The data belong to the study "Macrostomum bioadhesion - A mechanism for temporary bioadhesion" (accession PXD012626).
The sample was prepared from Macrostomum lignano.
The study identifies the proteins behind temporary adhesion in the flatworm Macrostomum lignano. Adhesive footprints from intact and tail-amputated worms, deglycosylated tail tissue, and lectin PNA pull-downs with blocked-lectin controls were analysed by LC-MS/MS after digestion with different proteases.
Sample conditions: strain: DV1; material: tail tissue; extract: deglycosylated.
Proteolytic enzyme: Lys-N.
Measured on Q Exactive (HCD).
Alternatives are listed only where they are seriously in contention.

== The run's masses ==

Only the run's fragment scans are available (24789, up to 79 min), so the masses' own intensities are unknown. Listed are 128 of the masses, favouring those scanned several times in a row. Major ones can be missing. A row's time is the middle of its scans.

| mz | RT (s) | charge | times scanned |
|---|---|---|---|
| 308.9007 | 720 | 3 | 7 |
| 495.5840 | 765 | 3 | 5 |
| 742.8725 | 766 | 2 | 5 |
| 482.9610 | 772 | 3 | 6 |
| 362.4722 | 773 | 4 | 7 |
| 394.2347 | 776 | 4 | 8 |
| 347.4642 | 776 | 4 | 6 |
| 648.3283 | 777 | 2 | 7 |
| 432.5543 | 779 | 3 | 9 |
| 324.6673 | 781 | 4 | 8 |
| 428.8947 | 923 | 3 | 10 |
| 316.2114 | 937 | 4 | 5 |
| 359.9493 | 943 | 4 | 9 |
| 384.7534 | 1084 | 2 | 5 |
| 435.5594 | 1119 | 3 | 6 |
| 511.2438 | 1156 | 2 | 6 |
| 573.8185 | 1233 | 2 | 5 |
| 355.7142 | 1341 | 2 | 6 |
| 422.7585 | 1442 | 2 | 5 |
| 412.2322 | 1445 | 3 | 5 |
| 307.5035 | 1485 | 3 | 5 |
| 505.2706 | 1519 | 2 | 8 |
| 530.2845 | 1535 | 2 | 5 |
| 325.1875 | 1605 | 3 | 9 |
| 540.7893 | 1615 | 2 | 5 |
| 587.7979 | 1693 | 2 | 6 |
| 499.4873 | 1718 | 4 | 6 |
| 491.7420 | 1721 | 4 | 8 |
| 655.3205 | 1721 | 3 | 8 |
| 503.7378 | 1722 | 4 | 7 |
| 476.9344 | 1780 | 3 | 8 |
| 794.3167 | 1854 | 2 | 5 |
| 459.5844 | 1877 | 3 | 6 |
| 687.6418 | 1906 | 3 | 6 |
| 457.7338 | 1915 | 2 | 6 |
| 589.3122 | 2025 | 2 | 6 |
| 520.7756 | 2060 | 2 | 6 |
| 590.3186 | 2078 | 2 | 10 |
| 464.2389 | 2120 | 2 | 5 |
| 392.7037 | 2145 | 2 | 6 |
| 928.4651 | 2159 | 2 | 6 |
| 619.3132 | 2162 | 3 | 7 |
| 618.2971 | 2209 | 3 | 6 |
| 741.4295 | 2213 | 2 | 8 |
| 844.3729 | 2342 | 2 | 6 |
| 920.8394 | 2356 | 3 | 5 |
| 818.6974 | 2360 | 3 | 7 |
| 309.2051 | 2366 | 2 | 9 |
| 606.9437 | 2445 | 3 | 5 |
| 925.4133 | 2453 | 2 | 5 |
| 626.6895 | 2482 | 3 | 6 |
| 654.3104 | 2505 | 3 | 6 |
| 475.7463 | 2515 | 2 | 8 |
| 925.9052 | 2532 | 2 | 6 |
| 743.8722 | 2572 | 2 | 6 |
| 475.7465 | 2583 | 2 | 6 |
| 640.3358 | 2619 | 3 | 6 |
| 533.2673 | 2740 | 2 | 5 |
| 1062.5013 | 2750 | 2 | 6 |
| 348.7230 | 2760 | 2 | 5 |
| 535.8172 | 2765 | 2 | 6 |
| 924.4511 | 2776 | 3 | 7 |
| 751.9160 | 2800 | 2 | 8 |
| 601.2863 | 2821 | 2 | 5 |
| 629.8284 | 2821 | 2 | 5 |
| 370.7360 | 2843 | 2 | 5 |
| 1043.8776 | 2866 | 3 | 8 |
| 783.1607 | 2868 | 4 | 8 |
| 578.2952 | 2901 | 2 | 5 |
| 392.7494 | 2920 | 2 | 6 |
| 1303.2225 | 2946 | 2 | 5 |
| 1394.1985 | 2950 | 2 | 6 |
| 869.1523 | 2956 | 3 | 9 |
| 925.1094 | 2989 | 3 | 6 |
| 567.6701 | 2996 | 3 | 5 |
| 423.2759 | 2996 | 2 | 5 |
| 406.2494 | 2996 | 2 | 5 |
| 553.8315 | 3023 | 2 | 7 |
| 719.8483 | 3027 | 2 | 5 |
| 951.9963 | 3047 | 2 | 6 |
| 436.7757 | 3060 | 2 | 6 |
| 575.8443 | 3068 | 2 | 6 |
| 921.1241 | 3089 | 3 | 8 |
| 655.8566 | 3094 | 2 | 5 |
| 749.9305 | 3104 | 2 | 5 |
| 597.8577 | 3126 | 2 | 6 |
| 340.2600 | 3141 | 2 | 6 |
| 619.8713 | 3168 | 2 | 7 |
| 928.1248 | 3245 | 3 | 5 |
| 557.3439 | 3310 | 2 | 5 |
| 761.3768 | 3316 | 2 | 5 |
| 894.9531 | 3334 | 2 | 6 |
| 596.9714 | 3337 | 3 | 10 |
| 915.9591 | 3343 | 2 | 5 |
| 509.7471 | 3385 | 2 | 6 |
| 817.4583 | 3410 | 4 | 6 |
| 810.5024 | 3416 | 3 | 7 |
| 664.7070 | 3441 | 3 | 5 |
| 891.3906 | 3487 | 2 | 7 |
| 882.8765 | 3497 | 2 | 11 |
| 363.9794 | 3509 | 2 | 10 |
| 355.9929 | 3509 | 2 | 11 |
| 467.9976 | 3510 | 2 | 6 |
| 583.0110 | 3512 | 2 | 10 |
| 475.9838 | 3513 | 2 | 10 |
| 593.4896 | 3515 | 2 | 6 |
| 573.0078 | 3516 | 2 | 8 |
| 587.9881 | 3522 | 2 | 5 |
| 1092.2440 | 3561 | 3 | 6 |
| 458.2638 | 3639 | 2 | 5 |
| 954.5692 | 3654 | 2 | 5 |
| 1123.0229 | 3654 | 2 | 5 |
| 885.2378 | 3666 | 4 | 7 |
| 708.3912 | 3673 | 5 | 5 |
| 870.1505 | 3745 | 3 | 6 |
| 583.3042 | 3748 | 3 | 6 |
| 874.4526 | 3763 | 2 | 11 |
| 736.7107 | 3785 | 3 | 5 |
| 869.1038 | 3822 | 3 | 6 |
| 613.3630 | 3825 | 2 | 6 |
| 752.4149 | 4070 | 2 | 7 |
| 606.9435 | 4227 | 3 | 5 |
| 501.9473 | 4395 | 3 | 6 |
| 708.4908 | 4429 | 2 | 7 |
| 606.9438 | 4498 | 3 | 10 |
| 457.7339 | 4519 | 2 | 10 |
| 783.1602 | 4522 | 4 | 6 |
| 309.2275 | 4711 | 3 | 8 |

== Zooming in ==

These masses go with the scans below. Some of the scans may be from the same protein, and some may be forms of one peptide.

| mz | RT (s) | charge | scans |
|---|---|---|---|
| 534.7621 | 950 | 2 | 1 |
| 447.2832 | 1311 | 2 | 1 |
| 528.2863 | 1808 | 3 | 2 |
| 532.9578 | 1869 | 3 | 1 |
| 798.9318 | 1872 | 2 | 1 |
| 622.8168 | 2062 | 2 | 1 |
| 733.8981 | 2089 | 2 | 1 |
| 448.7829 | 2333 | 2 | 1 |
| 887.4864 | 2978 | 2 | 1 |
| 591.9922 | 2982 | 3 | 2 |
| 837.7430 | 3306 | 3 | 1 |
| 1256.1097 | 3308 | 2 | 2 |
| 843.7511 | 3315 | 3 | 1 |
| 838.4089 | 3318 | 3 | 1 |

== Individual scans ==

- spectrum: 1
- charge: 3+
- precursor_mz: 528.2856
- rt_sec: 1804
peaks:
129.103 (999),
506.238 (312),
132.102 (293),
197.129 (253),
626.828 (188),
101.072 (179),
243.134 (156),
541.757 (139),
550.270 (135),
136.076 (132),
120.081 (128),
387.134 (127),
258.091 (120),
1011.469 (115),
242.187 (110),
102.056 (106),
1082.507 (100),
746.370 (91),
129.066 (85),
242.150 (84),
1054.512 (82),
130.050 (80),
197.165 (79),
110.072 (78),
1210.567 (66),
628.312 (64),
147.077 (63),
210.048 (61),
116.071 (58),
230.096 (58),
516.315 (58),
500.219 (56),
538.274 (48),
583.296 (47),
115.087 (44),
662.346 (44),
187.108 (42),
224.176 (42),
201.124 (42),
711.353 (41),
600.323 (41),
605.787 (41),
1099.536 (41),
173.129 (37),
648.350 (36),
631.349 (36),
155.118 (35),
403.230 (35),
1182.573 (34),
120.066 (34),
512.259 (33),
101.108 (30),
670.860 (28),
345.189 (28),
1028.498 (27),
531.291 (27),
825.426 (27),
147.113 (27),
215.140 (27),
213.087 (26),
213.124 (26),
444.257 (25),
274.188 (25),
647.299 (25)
Identified fragments:
y1 132.102
b2 242.187
b5 628.312
b11++ 626.828
b12++ 662.346
y2-H2O 242.150
y2-NH3 243.134
y8-NH3 825.426
b2-H2O 224.176
a1 101.108
a5 600.323
Q immonium 101.072
E immonium 102.056
Hits:
1. KIPC[Carbamidomethyl]ELPRGSNAQI, 90%

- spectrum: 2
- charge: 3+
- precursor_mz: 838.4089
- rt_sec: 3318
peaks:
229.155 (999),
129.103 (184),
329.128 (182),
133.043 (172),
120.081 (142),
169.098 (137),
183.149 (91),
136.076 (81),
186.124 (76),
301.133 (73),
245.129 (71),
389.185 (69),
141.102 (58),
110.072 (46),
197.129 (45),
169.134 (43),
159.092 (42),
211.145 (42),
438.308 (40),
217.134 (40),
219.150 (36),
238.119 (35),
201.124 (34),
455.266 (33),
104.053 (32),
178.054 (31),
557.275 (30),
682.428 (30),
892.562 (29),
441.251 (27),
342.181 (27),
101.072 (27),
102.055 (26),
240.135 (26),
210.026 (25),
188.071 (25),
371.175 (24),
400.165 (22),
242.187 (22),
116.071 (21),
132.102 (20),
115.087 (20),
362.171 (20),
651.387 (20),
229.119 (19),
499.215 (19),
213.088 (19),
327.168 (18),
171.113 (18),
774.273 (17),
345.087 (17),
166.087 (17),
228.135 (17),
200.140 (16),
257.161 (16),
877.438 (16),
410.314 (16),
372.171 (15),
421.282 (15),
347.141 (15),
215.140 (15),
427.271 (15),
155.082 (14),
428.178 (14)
Identified fragments:
y1 132.102
y2 229.155
y3 389.185
y5 557.275
b2 242.187
b4 438.308
b6 682.428
b8 892.562
y3-H2O 371.175
b4-NH3 421.282
b4-NH3++ 211.145
a4 410.314
internal AP-CO 141.102
internal AP 169.098
internal PV-CO 169.134
internal PV 197.129
internal PD 213.088
internal PF-CO 217.134
internal APA 240.135
internal PF 245.129
internal PAC[Carbamidomethyl] 329.128
internal PFP 342.181
internal APAC[Carbamidomethyl] 400.165
internal PDTN 428.178
internal PVPF 441.251
internal PFPL 455.266
internal PDTNA 499.215
internal PVPFPL 651.387
M immonium 104.053
F immonium 120.081
C(cam) immonium 133.043
Hits:
1. KIPVPFPLPDTNAC[Carbamidomethyl]DSMAPAC[Carbamidomethyl]PL at M+2, 60%
2. KIPVPFPLPDTN[Deamidated]AC[Carbamidomethyl]DSMAPAC[Carbamidomethyl]PL at M+1, 30%
Either deamidation, or the instrument picked a heavier isotope.

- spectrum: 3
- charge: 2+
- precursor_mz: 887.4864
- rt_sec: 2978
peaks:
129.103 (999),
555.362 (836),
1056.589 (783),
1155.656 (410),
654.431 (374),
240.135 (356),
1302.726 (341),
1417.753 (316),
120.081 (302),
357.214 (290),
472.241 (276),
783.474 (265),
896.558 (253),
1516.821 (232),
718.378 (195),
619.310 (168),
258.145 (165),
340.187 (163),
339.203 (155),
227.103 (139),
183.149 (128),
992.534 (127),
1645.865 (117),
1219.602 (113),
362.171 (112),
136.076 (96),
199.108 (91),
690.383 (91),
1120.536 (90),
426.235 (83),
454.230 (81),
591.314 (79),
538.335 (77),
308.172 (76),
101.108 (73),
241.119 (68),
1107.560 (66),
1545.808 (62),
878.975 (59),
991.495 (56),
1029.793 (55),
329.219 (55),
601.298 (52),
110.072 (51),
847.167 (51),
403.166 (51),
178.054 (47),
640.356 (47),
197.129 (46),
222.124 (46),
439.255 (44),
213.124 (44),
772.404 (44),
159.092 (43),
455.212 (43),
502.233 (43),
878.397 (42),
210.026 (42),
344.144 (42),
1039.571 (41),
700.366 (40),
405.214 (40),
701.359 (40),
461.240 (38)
Identified fragments:
y5 555.362
y6 654.431
y7 783.474
y8 896.558
y9 1056.589
y10 1155.656
y11 1302.726
y12 1417.753
y13 1516.821
y14 1645.865
b2 258.145
b3 357.214
b4 472.241
b5 619.310
b6 718.378
b8 991.495
b9 1120.536
b10 1219.602
b13++ 772.404
y5-NH3 538.335
y9-NH3 1039.571
b2-H2O 240.135
b2-NH3 241.119
b3-H2O 339.203
b3-NH3 340.187
b4-H2O 454.230
b4-NH3 455.212
b5-H2O 601.298
b6-H2O 700.366
a1 101.108
a3 329.219
a5 591.314
a6 690.383
prec-NH3++ 878.975
internal VP 197.129
internal EVD 344.144
internal VDF 362.171
internal C[Carbamidomethyl]LE 403.166
internal LEVP 439.255
internal VDFV 461.240
internal VC[Carbamidomethyl]LE 502.233
F immonium 120.081
Hits:
1. KEVDFVC[Carbamidomethyl]LEVPARLV, 99%

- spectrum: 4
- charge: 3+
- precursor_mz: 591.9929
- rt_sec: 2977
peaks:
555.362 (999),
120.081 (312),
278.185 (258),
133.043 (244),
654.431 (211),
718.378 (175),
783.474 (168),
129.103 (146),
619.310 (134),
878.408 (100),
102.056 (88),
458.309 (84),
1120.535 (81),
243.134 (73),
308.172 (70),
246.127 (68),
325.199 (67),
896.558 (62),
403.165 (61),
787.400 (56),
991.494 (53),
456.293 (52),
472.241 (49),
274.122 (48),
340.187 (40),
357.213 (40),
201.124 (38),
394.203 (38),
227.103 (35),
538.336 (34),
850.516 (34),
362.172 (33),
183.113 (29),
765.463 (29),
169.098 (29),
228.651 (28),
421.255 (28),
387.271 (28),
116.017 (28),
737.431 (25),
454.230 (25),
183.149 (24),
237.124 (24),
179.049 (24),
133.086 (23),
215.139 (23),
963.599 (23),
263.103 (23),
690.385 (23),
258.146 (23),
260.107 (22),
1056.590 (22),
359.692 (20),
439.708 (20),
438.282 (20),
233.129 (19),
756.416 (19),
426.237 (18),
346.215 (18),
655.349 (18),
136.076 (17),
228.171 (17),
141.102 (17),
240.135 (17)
The same neutral mass as scan 3, in a different charge state and at about the same time. The peaks in common include that scan's b6, b8, b9, y5, y6, y7, y8 and y9.
Identified fragments:
y3 387.271
y4 458.309
y5 555.362
y5++ 278.185
y6 654.431
y7 783.474
y8 896.558
y9 1056.590
b2 258.146
b3 357.213
b4 472.241
b5 619.310
b6 718.378
b6++ 359.692
b7 878.408
b7++ 439.708
b8 991.494
b9 1120.535
y5-NH3 538.336
y7-H2O 765.463
b2-H2O 240.135
b3-NH3 340.187
b4-H2O 454.230
a6 690.385
internal PA-CO 141.102
internal PA 169.098
internal LE-CO 215.139
internal LE 243.134
internal C[Carbamidomethyl]L-CO 246.127
internal VC[Carbamidomethyl] 260.107
internal DF 263.103
internal C[Carbamidomethyl]L 274.122
internal PAR 325.199
internal VDF 362.172
internal C[Carbamidomethyl]LE 403.165
internal PARL 438.282
E immonium 102.056
F immonium 120.081
C(cam) immonium 133.043
Hits:
1. KEVDFVC[Carbamidomethyl]LEVPARLV, 99%

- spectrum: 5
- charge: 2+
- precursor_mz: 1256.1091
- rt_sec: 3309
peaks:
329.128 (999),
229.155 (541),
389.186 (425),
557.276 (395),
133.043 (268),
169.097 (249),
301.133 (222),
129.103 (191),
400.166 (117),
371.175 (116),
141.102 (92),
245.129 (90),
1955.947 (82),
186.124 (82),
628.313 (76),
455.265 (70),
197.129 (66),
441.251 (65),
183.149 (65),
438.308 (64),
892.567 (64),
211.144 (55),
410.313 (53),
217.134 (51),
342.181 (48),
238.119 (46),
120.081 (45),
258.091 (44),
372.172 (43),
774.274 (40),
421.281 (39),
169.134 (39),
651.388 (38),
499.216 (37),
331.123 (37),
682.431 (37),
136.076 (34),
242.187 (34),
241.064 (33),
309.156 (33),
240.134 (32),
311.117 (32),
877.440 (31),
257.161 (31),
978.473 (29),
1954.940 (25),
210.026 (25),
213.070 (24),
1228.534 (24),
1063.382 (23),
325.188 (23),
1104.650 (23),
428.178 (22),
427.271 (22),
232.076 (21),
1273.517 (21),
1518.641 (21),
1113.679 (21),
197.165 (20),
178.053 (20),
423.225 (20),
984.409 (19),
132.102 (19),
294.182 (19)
Identified fragments:
y1 132.102
y2 229.155
y3 389.186
y5 557.276
y6 628.313
b2 242.187
b4 438.308
b6 682.431
b8 892.567
b10 1104.650
b18 1954.940
y2-H2O 211.144
y3-H2O 371.175
b4-NH3 421.281
a4 410.313
internal APA 240.134
internal PVP 294.182
internal PAC[Carbamidomethyl] 329.128
internal DTN 331.123
internal PFP 342.181
internal APAC[Carbamidomethyl] 400.166
internal PLPD 423.225
internal PDTN 428.178
internal PVPF 441.251
internal PFPL 455.265
internal PDTNA 499.216
internal PVPFPL 651.388
F immonium 120.081
C(cam) immonium 133.043
Hits:
1. KIPVPFPLPDTNAC[Carbamidomethyl]DSMAPAC[Carbamidomethyl]PL, 90%

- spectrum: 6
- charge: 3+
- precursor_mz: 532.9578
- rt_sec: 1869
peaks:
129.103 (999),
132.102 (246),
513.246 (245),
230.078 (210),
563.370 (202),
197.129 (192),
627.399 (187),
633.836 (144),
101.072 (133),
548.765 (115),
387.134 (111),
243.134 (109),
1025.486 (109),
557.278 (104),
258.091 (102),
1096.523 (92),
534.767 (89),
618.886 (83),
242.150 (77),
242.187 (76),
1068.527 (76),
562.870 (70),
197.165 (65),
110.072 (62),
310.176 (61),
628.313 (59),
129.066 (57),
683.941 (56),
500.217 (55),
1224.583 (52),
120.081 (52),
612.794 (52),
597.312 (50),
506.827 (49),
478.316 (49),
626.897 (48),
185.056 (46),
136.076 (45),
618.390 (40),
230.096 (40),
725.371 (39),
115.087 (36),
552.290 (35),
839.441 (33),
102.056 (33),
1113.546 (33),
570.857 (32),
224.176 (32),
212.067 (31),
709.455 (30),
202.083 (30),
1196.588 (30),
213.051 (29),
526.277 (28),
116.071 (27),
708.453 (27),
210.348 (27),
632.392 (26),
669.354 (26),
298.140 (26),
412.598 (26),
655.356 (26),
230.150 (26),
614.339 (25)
Identified fragments:
y1 132.102
b2 242.187
b5 628.313
b11++ 633.836
b12++ 669.354
y2-H2O 242.150
y2-NH3 243.134
y8-NH3 839.441
b2-H2O 224.176
Q immonium 101.072
E immonium 102.056
Hits:
1. KIPC[Carbamidomethyl]ELPRGTNAQI, 90%

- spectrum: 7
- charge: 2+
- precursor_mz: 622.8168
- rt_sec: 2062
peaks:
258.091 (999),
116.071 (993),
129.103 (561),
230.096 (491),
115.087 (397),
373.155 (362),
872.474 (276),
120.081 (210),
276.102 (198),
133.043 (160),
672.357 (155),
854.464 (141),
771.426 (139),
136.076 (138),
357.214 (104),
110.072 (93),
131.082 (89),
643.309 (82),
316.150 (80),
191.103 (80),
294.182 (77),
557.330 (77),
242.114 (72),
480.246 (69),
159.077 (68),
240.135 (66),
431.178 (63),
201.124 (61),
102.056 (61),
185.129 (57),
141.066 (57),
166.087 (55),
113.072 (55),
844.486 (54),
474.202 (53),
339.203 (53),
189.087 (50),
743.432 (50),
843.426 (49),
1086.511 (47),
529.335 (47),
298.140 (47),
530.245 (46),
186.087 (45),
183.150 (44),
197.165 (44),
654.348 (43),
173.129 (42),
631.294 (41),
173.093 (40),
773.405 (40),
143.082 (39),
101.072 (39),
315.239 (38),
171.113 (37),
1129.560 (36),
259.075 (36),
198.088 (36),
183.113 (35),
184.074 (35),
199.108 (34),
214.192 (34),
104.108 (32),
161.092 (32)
Identified fragments:
y1 116.071
y2 276.102
y3 373.155
y4 474.202
b3 357.214
b5 557.330
b6 672.357
b7 771.426
b8 872.474
b10 1129.560
y2-H2O 258.091
b3-H2O 339.203
b6-H2O 654.348
b8-H2O 854.464
a2 214.192
a5 529.335
a7 743.432
internal IDS-H2O 298.140
internal IDS 316.150
internal DSLD 431.178
C(cam) immonium 133.043
Hits:
1. KIDSLDVTPC[Carbamidomethyl]P, 99%

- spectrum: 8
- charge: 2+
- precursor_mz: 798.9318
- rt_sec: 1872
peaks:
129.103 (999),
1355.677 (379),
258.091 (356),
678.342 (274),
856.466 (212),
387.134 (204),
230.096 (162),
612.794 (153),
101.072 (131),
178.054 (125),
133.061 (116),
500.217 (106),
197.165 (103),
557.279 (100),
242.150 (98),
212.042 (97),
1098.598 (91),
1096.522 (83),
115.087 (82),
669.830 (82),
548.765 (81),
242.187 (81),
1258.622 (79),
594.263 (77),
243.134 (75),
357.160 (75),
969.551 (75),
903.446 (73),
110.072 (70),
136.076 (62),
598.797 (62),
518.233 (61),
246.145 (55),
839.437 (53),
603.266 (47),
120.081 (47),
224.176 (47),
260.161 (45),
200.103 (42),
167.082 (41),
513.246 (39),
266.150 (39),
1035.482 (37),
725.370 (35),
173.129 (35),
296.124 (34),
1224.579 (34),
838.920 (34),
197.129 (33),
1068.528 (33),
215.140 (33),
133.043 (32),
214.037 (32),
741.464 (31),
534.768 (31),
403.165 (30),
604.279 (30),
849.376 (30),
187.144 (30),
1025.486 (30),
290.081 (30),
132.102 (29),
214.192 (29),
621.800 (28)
Identified fragments:
y1 132.102
y2 260.161
y8 856.466
y9 969.551
y10 1098.598
y11 1258.622
y12 1355.677
y12++ 678.342
b2 242.187
y2-H2O 242.150
y2-NH3 243.134
y8-NH3 839.437
y12-NH3++ 669.830
b2-H2O 224.176
a2 214.192
internal PC[Carbamidomethyl]E 387.134
internal C[Carbamidomethyl]EL 403.165
internal IPC[Carbamidomethyl]E 500.217
Q immonium 101.072
C(cam) immonium 133.043
Hits:
1. KIPC[Carbamidomethyl]ELPRGTNAQI, 99%

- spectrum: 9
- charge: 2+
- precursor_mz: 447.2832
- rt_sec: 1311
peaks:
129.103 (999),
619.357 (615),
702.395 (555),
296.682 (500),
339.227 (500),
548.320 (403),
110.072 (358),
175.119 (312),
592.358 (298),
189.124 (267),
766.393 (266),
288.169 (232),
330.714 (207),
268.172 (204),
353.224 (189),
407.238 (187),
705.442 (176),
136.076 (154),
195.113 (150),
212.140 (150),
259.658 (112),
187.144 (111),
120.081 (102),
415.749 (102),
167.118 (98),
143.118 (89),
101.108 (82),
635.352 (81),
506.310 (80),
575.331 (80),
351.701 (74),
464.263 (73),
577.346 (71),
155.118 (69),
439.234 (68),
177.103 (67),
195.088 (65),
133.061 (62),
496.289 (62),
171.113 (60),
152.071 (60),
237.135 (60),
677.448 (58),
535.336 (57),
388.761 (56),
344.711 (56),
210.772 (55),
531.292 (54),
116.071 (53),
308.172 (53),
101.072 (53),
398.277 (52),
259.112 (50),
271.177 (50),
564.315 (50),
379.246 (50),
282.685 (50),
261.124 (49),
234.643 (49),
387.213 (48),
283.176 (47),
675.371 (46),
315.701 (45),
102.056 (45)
Identified fragments:
y2 189.124
y5 496.289
b4 398.277
b5 535.336
b5++ 268.172
b6 592.358
b6++ 296.682
b7 705.442
b7++ 353.224
y2-H2O 171.113
b5-NH3++ 259.658
b6-NH3 575.331
b6-NH3++ 288.169
b7-NH3++ 344.711
a1 101.108
a7 677.448
internal HGI 308.172
internal AVVH 407.238
H immonium 110.072
Hits:
1. KAVVHGIVA, 65%

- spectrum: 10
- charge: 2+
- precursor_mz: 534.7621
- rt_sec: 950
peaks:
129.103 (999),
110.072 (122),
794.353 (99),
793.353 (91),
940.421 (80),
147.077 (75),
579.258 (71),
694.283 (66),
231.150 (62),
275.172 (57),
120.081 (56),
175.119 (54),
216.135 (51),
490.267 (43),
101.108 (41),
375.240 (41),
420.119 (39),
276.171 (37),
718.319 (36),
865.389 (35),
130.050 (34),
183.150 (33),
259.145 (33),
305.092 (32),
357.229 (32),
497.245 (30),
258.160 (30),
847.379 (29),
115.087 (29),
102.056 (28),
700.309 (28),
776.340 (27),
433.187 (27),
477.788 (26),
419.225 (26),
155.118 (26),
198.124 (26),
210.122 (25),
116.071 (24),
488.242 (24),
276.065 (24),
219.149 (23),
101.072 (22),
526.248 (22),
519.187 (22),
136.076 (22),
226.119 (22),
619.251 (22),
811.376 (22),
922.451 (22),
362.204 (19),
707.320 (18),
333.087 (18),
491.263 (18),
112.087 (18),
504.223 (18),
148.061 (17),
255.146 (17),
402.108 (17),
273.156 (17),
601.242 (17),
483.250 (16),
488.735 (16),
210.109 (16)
Identified fragments:
y2 147.077
y3 275.172
y4 362.204
y5 419.225
y6 579.258
y7 694.283
y8 793.353
y9 940.421
b2 276.171
b3 375.240
b4 490.267
b6 707.320
b7 794.353
b8 922.451
b9++ 497.245
b2-H2O 258.160
b2-NH3 259.145
b3-H2O 357.229
b7-H2O 776.340
b9-H2O++ 488.242
b9-NH3++ 488.735
a1 101.108
prec-NH3++ 526.248
internal GSK-H2O 255.146
internal GSK 273.156
internal C[Carbamidomethyl]GS 305.092
internal DC[Carbamidomethyl]G 333.087
internal DC[Carbamidomethyl]GS 420.119
internal C[Carbamidomethyl]GSK 433.187
F immonium 120.081
Hits:
1. KFVDC[Carbamidomethyl]GSKAG, 99%

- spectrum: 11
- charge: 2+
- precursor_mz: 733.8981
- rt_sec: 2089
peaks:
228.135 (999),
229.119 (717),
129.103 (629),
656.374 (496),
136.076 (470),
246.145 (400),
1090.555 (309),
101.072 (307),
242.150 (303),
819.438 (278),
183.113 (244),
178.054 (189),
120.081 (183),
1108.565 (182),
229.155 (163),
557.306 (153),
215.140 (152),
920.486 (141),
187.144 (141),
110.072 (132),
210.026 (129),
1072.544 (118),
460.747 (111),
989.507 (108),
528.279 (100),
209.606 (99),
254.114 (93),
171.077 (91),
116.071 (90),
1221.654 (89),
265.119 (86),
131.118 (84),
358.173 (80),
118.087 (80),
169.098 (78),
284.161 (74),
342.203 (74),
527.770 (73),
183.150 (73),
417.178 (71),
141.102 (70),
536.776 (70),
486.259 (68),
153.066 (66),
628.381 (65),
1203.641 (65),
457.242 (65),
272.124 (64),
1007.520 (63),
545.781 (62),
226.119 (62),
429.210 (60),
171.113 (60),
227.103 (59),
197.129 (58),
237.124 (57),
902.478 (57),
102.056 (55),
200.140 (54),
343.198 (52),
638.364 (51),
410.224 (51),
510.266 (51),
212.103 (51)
Identified fragments:
y1 118.087
y2 246.145
b2 200.140
b6 557.306
b7 656.374
b8 819.438
b8++ 410.224
b9 920.486
b9++ 460.747
b10 1007.520
b11 1108.565
b12 1221.654
y2-H2O 228.135
y2-NH3 229.119
y3-NH3 342.203
b2-NH3 183.113
b7-H2O 638.364
b9-H2O 902.478
b10-H2O 989.507
b11-H2O 1090.555
b11-H2O++ 545.781
b12-H2O 1203.641
a7 628.381
internal AV 171.113
internal TL-CO 187.144
internal TL-H2O 197.129
internal TL 215.140
internal YT-CO 237.124
internal LQ 242.150
internal YT 265.119
internal TLQ 343.198
internal AGTQ 358.173
Q immonium 101.072
Y immonium 136.076
Hits:
1. KAGTQAVYTSTLQV, 99%

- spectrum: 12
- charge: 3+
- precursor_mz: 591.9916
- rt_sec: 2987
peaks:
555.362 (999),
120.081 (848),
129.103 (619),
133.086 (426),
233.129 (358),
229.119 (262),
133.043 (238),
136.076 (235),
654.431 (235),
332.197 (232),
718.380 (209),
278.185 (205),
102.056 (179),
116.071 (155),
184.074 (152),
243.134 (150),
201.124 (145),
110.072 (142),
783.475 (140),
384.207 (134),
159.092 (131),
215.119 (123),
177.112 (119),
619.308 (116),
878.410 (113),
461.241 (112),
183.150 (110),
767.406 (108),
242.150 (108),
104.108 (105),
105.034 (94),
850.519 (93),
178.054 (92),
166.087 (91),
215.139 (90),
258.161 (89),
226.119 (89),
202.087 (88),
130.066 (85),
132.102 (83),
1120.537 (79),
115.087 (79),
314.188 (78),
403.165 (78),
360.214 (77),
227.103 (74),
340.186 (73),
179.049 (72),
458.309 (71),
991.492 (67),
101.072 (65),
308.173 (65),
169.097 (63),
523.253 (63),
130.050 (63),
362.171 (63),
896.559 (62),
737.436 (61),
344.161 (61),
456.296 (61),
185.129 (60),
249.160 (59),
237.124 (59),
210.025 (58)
Same precursor as scan 4 and at about the same time. Recurring here: scan 4's b8, b9, y4, y5, y5++, y6, y7 and y8.
Identified fragments:
y4 458.309
y5 555.362
y5++ 278.185
y6 654.431
y7 783.475
y8 896.559
b5 619.308
b6 718.380
b7 878.410
b8 991.492
b9 1120.537
b3-NH3 340.186
internal VDF 362.171
internal C[Carbamidomethyl]LE 403.165
internal VDFV 461.241
E immonium 102.056
F immonium 120.081
C(cam) immonium 133.043
Hits:
1. KEVDFVC[Carbamidomethyl]LEVPARLV, 99%

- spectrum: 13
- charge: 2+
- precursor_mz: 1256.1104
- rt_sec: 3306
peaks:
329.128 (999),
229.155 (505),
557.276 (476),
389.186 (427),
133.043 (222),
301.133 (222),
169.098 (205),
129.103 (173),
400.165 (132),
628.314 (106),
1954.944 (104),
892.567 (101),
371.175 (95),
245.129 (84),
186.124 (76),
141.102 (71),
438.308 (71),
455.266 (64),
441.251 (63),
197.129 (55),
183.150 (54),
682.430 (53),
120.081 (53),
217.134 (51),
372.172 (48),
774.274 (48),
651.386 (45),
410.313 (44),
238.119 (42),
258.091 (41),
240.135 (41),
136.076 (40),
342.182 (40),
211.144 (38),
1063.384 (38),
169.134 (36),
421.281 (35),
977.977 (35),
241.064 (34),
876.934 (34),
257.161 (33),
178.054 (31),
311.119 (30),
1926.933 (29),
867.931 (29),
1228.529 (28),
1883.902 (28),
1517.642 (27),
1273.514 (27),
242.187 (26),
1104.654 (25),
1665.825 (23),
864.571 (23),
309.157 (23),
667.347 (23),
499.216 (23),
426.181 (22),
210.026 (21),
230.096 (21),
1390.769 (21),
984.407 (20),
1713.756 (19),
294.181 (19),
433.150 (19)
The same precursor as scan 5 and at about the same time. The peaks in common include scan 5's b6, b8, b10, b18, y2, y3, y5 and y6.
Identified fragments:
y2 229.155
y3 389.186
y5 557.276
y6 628.314
b2 242.187
b4 438.308
b6 682.430
b8 892.567
b10 1104.654
b13 1390.769
b15 1665.825
b16++ 876.934
b17 1883.902
b18 1954.944
b18++ 977.977
y2-H2O 211.144
y3-H2O 371.175
b4-NH3 421.281
b16-H2O++ 867.931
a4 410.313
a8 864.571
internal APA 240.135
internal PVP 294.181
internal PAC[Carbamidomethyl] 329.128
internal PFP 342.182
internal APAC[Carbamidomethyl] 400.165
internal PAC[Carbamidomethyl]P 426.181
internal PVPF 441.251
internal PFPL 455.266
internal PDTNA 499.216
internal PVPFPL 651.386
internal PFPLPD 667.347
F immonium 120.081
C(cam) immonium 133.043
Hits:
1. KIPVPFPLPDTNAC[Carbamidomethyl]DSMAPAC[Carbamidomethyl]PL, 99%

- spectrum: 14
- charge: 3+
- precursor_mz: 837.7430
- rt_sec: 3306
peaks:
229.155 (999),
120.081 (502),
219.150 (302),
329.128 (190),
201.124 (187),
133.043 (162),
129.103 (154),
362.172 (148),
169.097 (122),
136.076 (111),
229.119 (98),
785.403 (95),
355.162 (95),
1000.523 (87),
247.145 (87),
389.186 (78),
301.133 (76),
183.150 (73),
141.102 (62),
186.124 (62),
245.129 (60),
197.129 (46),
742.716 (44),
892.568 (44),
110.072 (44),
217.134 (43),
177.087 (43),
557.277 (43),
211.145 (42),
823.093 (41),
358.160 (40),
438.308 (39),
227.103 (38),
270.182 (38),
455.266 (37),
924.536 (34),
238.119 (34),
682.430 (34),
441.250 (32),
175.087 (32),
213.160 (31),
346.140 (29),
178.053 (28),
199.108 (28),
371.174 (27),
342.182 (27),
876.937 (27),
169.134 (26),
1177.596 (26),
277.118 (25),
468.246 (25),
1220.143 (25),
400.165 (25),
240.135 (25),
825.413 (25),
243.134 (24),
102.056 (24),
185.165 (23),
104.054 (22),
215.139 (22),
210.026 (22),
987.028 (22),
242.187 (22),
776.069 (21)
The same neutral mass as scan 13, at another charge and at about the same time. Shared peaks include that scan's b2, b4, b6, b8, b16++, y2, y3 and y5.
Identified fragments:
y2 229.155
y3 389.186
y5 557.277
b2 242.187
b4 438.308
b6 682.430
b8 892.568
b16++ 876.937
y3-H2O 371.174
b4-NH3++ 211.145
internal APA 240.135
internal PAC[Carbamidomethyl] 329.128
internal PFP 342.182
internal APAC[Carbamidomethyl] 400.165
internal PVPF 441.250
internal PFPL 455.266
M immonium 104.054
F immonium 120.081
C(cam) immonium 133.043
Hits:
1. KIPVPFPLPDTNAC[Carbamidomethyl]DSMAPAC[Carbamidomethyl]PL, 90%

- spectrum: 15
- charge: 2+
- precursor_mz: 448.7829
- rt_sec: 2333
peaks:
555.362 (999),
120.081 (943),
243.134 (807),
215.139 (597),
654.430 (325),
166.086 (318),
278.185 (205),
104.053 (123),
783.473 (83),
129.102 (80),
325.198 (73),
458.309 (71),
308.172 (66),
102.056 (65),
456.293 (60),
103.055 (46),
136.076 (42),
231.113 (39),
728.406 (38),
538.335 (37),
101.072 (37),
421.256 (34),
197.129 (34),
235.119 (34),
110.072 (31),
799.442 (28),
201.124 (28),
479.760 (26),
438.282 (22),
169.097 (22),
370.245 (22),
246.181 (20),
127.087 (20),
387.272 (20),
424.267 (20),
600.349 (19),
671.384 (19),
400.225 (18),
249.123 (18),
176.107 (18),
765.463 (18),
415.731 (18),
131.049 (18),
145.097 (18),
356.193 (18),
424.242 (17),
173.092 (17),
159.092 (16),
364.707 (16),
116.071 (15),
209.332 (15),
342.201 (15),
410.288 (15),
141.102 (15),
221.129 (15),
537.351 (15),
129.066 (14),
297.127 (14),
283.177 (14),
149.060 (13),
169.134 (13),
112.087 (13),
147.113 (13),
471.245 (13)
Compared with scan 12, the neutral mass is about 877.40 Da lighter. Recurring here: scan 12's y4, y5, y5++, y6 and y7. Moved by the same mass: scan 12's b9 to 243.134 (b2 here).
Identified fragments:
y3 387.272
y4 458.309
y5 555.362
y5++ 278.185
y6 654.430
y7 783.473
b2 243.134
b3 342.201
y3-NH3 370.245
y5-NH3 538.335
y7-H2O 765.463
a2 215.139
internal PA-CO 141.102
internal PA 169.097
internal VP-CO 169.134
internal VP 197.129
internal PAR 325.198
internal VPAR 424.267
internal PARL 438.282
E immonium 102.056
R-NH3 immonium 112.087
Hits:
1. LEVPARLV, 98%

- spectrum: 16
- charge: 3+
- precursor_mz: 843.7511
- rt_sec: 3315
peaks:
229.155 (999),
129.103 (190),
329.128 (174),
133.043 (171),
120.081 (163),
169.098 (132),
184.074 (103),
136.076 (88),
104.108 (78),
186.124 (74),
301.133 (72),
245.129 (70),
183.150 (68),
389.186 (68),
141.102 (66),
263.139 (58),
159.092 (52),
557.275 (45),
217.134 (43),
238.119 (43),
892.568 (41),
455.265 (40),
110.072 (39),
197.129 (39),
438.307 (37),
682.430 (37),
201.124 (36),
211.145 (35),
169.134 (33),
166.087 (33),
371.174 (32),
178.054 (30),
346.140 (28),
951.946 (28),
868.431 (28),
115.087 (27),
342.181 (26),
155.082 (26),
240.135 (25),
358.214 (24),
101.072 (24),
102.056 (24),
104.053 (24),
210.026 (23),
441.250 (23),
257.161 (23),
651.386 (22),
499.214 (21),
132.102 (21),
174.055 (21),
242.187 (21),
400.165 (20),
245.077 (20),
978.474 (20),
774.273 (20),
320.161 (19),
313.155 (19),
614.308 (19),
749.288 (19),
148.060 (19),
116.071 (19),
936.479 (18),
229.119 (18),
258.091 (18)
Identified fragments:
y1 132.102
y2 229.155
y3 389.186
y5 557.275
b2 242.187
b4 438.307
b6 682.430
b8 892.568
y3-H2O 371.174
b4-NH3++ 211.145
b16-NH3++ 868.431
internal APA 240.135
internal PAC[Carbamidomethyl] 329.128
internal PFP 342.181
internal FPL 358.214
internal APAC[Carbamidomethyl] 400.165
internal PVPF 441.250
internal PFPL 455.265
internal PDTNA 499.214
internal PVPFPL 651.386
M immonium 104.053
F immonium 120.081
C(cam) immonium 133.043
Hits:
1. KIPVPFPLPDTNAC[Carbamidomethyl]DSM[Oxidation]APAC[Carbamidomethyl]PL at M+2, 70%
2. KIPVPFPLP[Oxidation]DTNAC[Carbamidomethyl]DSMAPAC[Carbamidomethyl]PL at M+2, 15%
These differ only in where the modification sits.

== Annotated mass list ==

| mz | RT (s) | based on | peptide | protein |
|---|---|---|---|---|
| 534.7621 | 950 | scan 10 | KFVDC[Carbamidomethyl]GSKAG | DNA-directed DNA polymerase (A0A1I8JFS8) |
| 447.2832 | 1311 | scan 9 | KAVVHGIVA (uncertain) | DNA-directed DNA polymerase (A0A1I8JFS8), if the peptide is right |
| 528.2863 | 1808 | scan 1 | KIPC[Carbamidomethyl]ELPRGSNAQI | a variant or close relative of DNA-directed DNA polymerase (A0A1I8JFS8) |
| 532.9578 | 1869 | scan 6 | KIPC[Carbamidomethyl]ELPRGTNAQI | DNA-directed DNA polymerase (A0A1I8JFS8) |
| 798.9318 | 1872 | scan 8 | KIPC[Carbamidomethyl]ELPRGTNAQI | DNA-directed DNA polymerase (A0A1I8JFS8) |
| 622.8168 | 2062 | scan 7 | KIDSLDVTPC[Carbamidomethyl]P | DNA-directed DNA polymerase (A0A1I8JFS8) |
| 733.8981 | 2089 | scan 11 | KAGTQAVYTSTLQV | DNA-directed DNA polymerase (A0A1I8JFS8) |
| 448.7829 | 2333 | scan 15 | LEVPARLV | DNA-directed DNA polymerase (A0A1I8JFS8) |
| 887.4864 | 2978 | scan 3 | KEVDFVC[Carbamidomethyl]LEVPARLV | DNA-directed DNA polymerase (A0A1I8JFS8) |
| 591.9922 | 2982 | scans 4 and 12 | KEVDFVC[Carbamidomethyl]LEVPARLV | DNA-directed DNA polymerase (A0A1I8JFS8) |
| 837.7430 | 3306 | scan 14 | KIPVPFPLPDTNAC[Carbamidomethyl]DSMAPAC[Carbamidomethyl]PL | DNA-directed DNA polymerase (A0A1I8JFS8) |
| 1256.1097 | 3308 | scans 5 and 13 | KIPVPFPLPDTNAC[Carbamidomethyl]DSMAPAC[Carbamidomethyl]PL | DNA-directed DNA polymerase (A0A1I8JFS8) |
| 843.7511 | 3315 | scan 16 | KIPVPFPLPDTNAC[Carbamidomethyl]DSM[Oxidation]APAC[Carbamidomethyl]PL at M+2 (site uncertain) | DNA-directed DNA polymerase (A0A1I8JFS8) |
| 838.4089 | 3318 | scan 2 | KIPVPFPLPDTNAC[Carbamidomethyl]DSMAPAC[Carbamidomethyl]PL at M+2 (uncertain) | DNA-directed DNA polymerase (A0A1I8JFS8) |

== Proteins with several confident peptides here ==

- Scans 1, 2, 3, 4, 5, 6, 7, 8, 10, 11, 12, 13, 14, 15 and 16: 8 peptides of DNA-directed DNA polymerase (A0A1I8JFS8) or of its close relatives. Scan 9 may belong here too.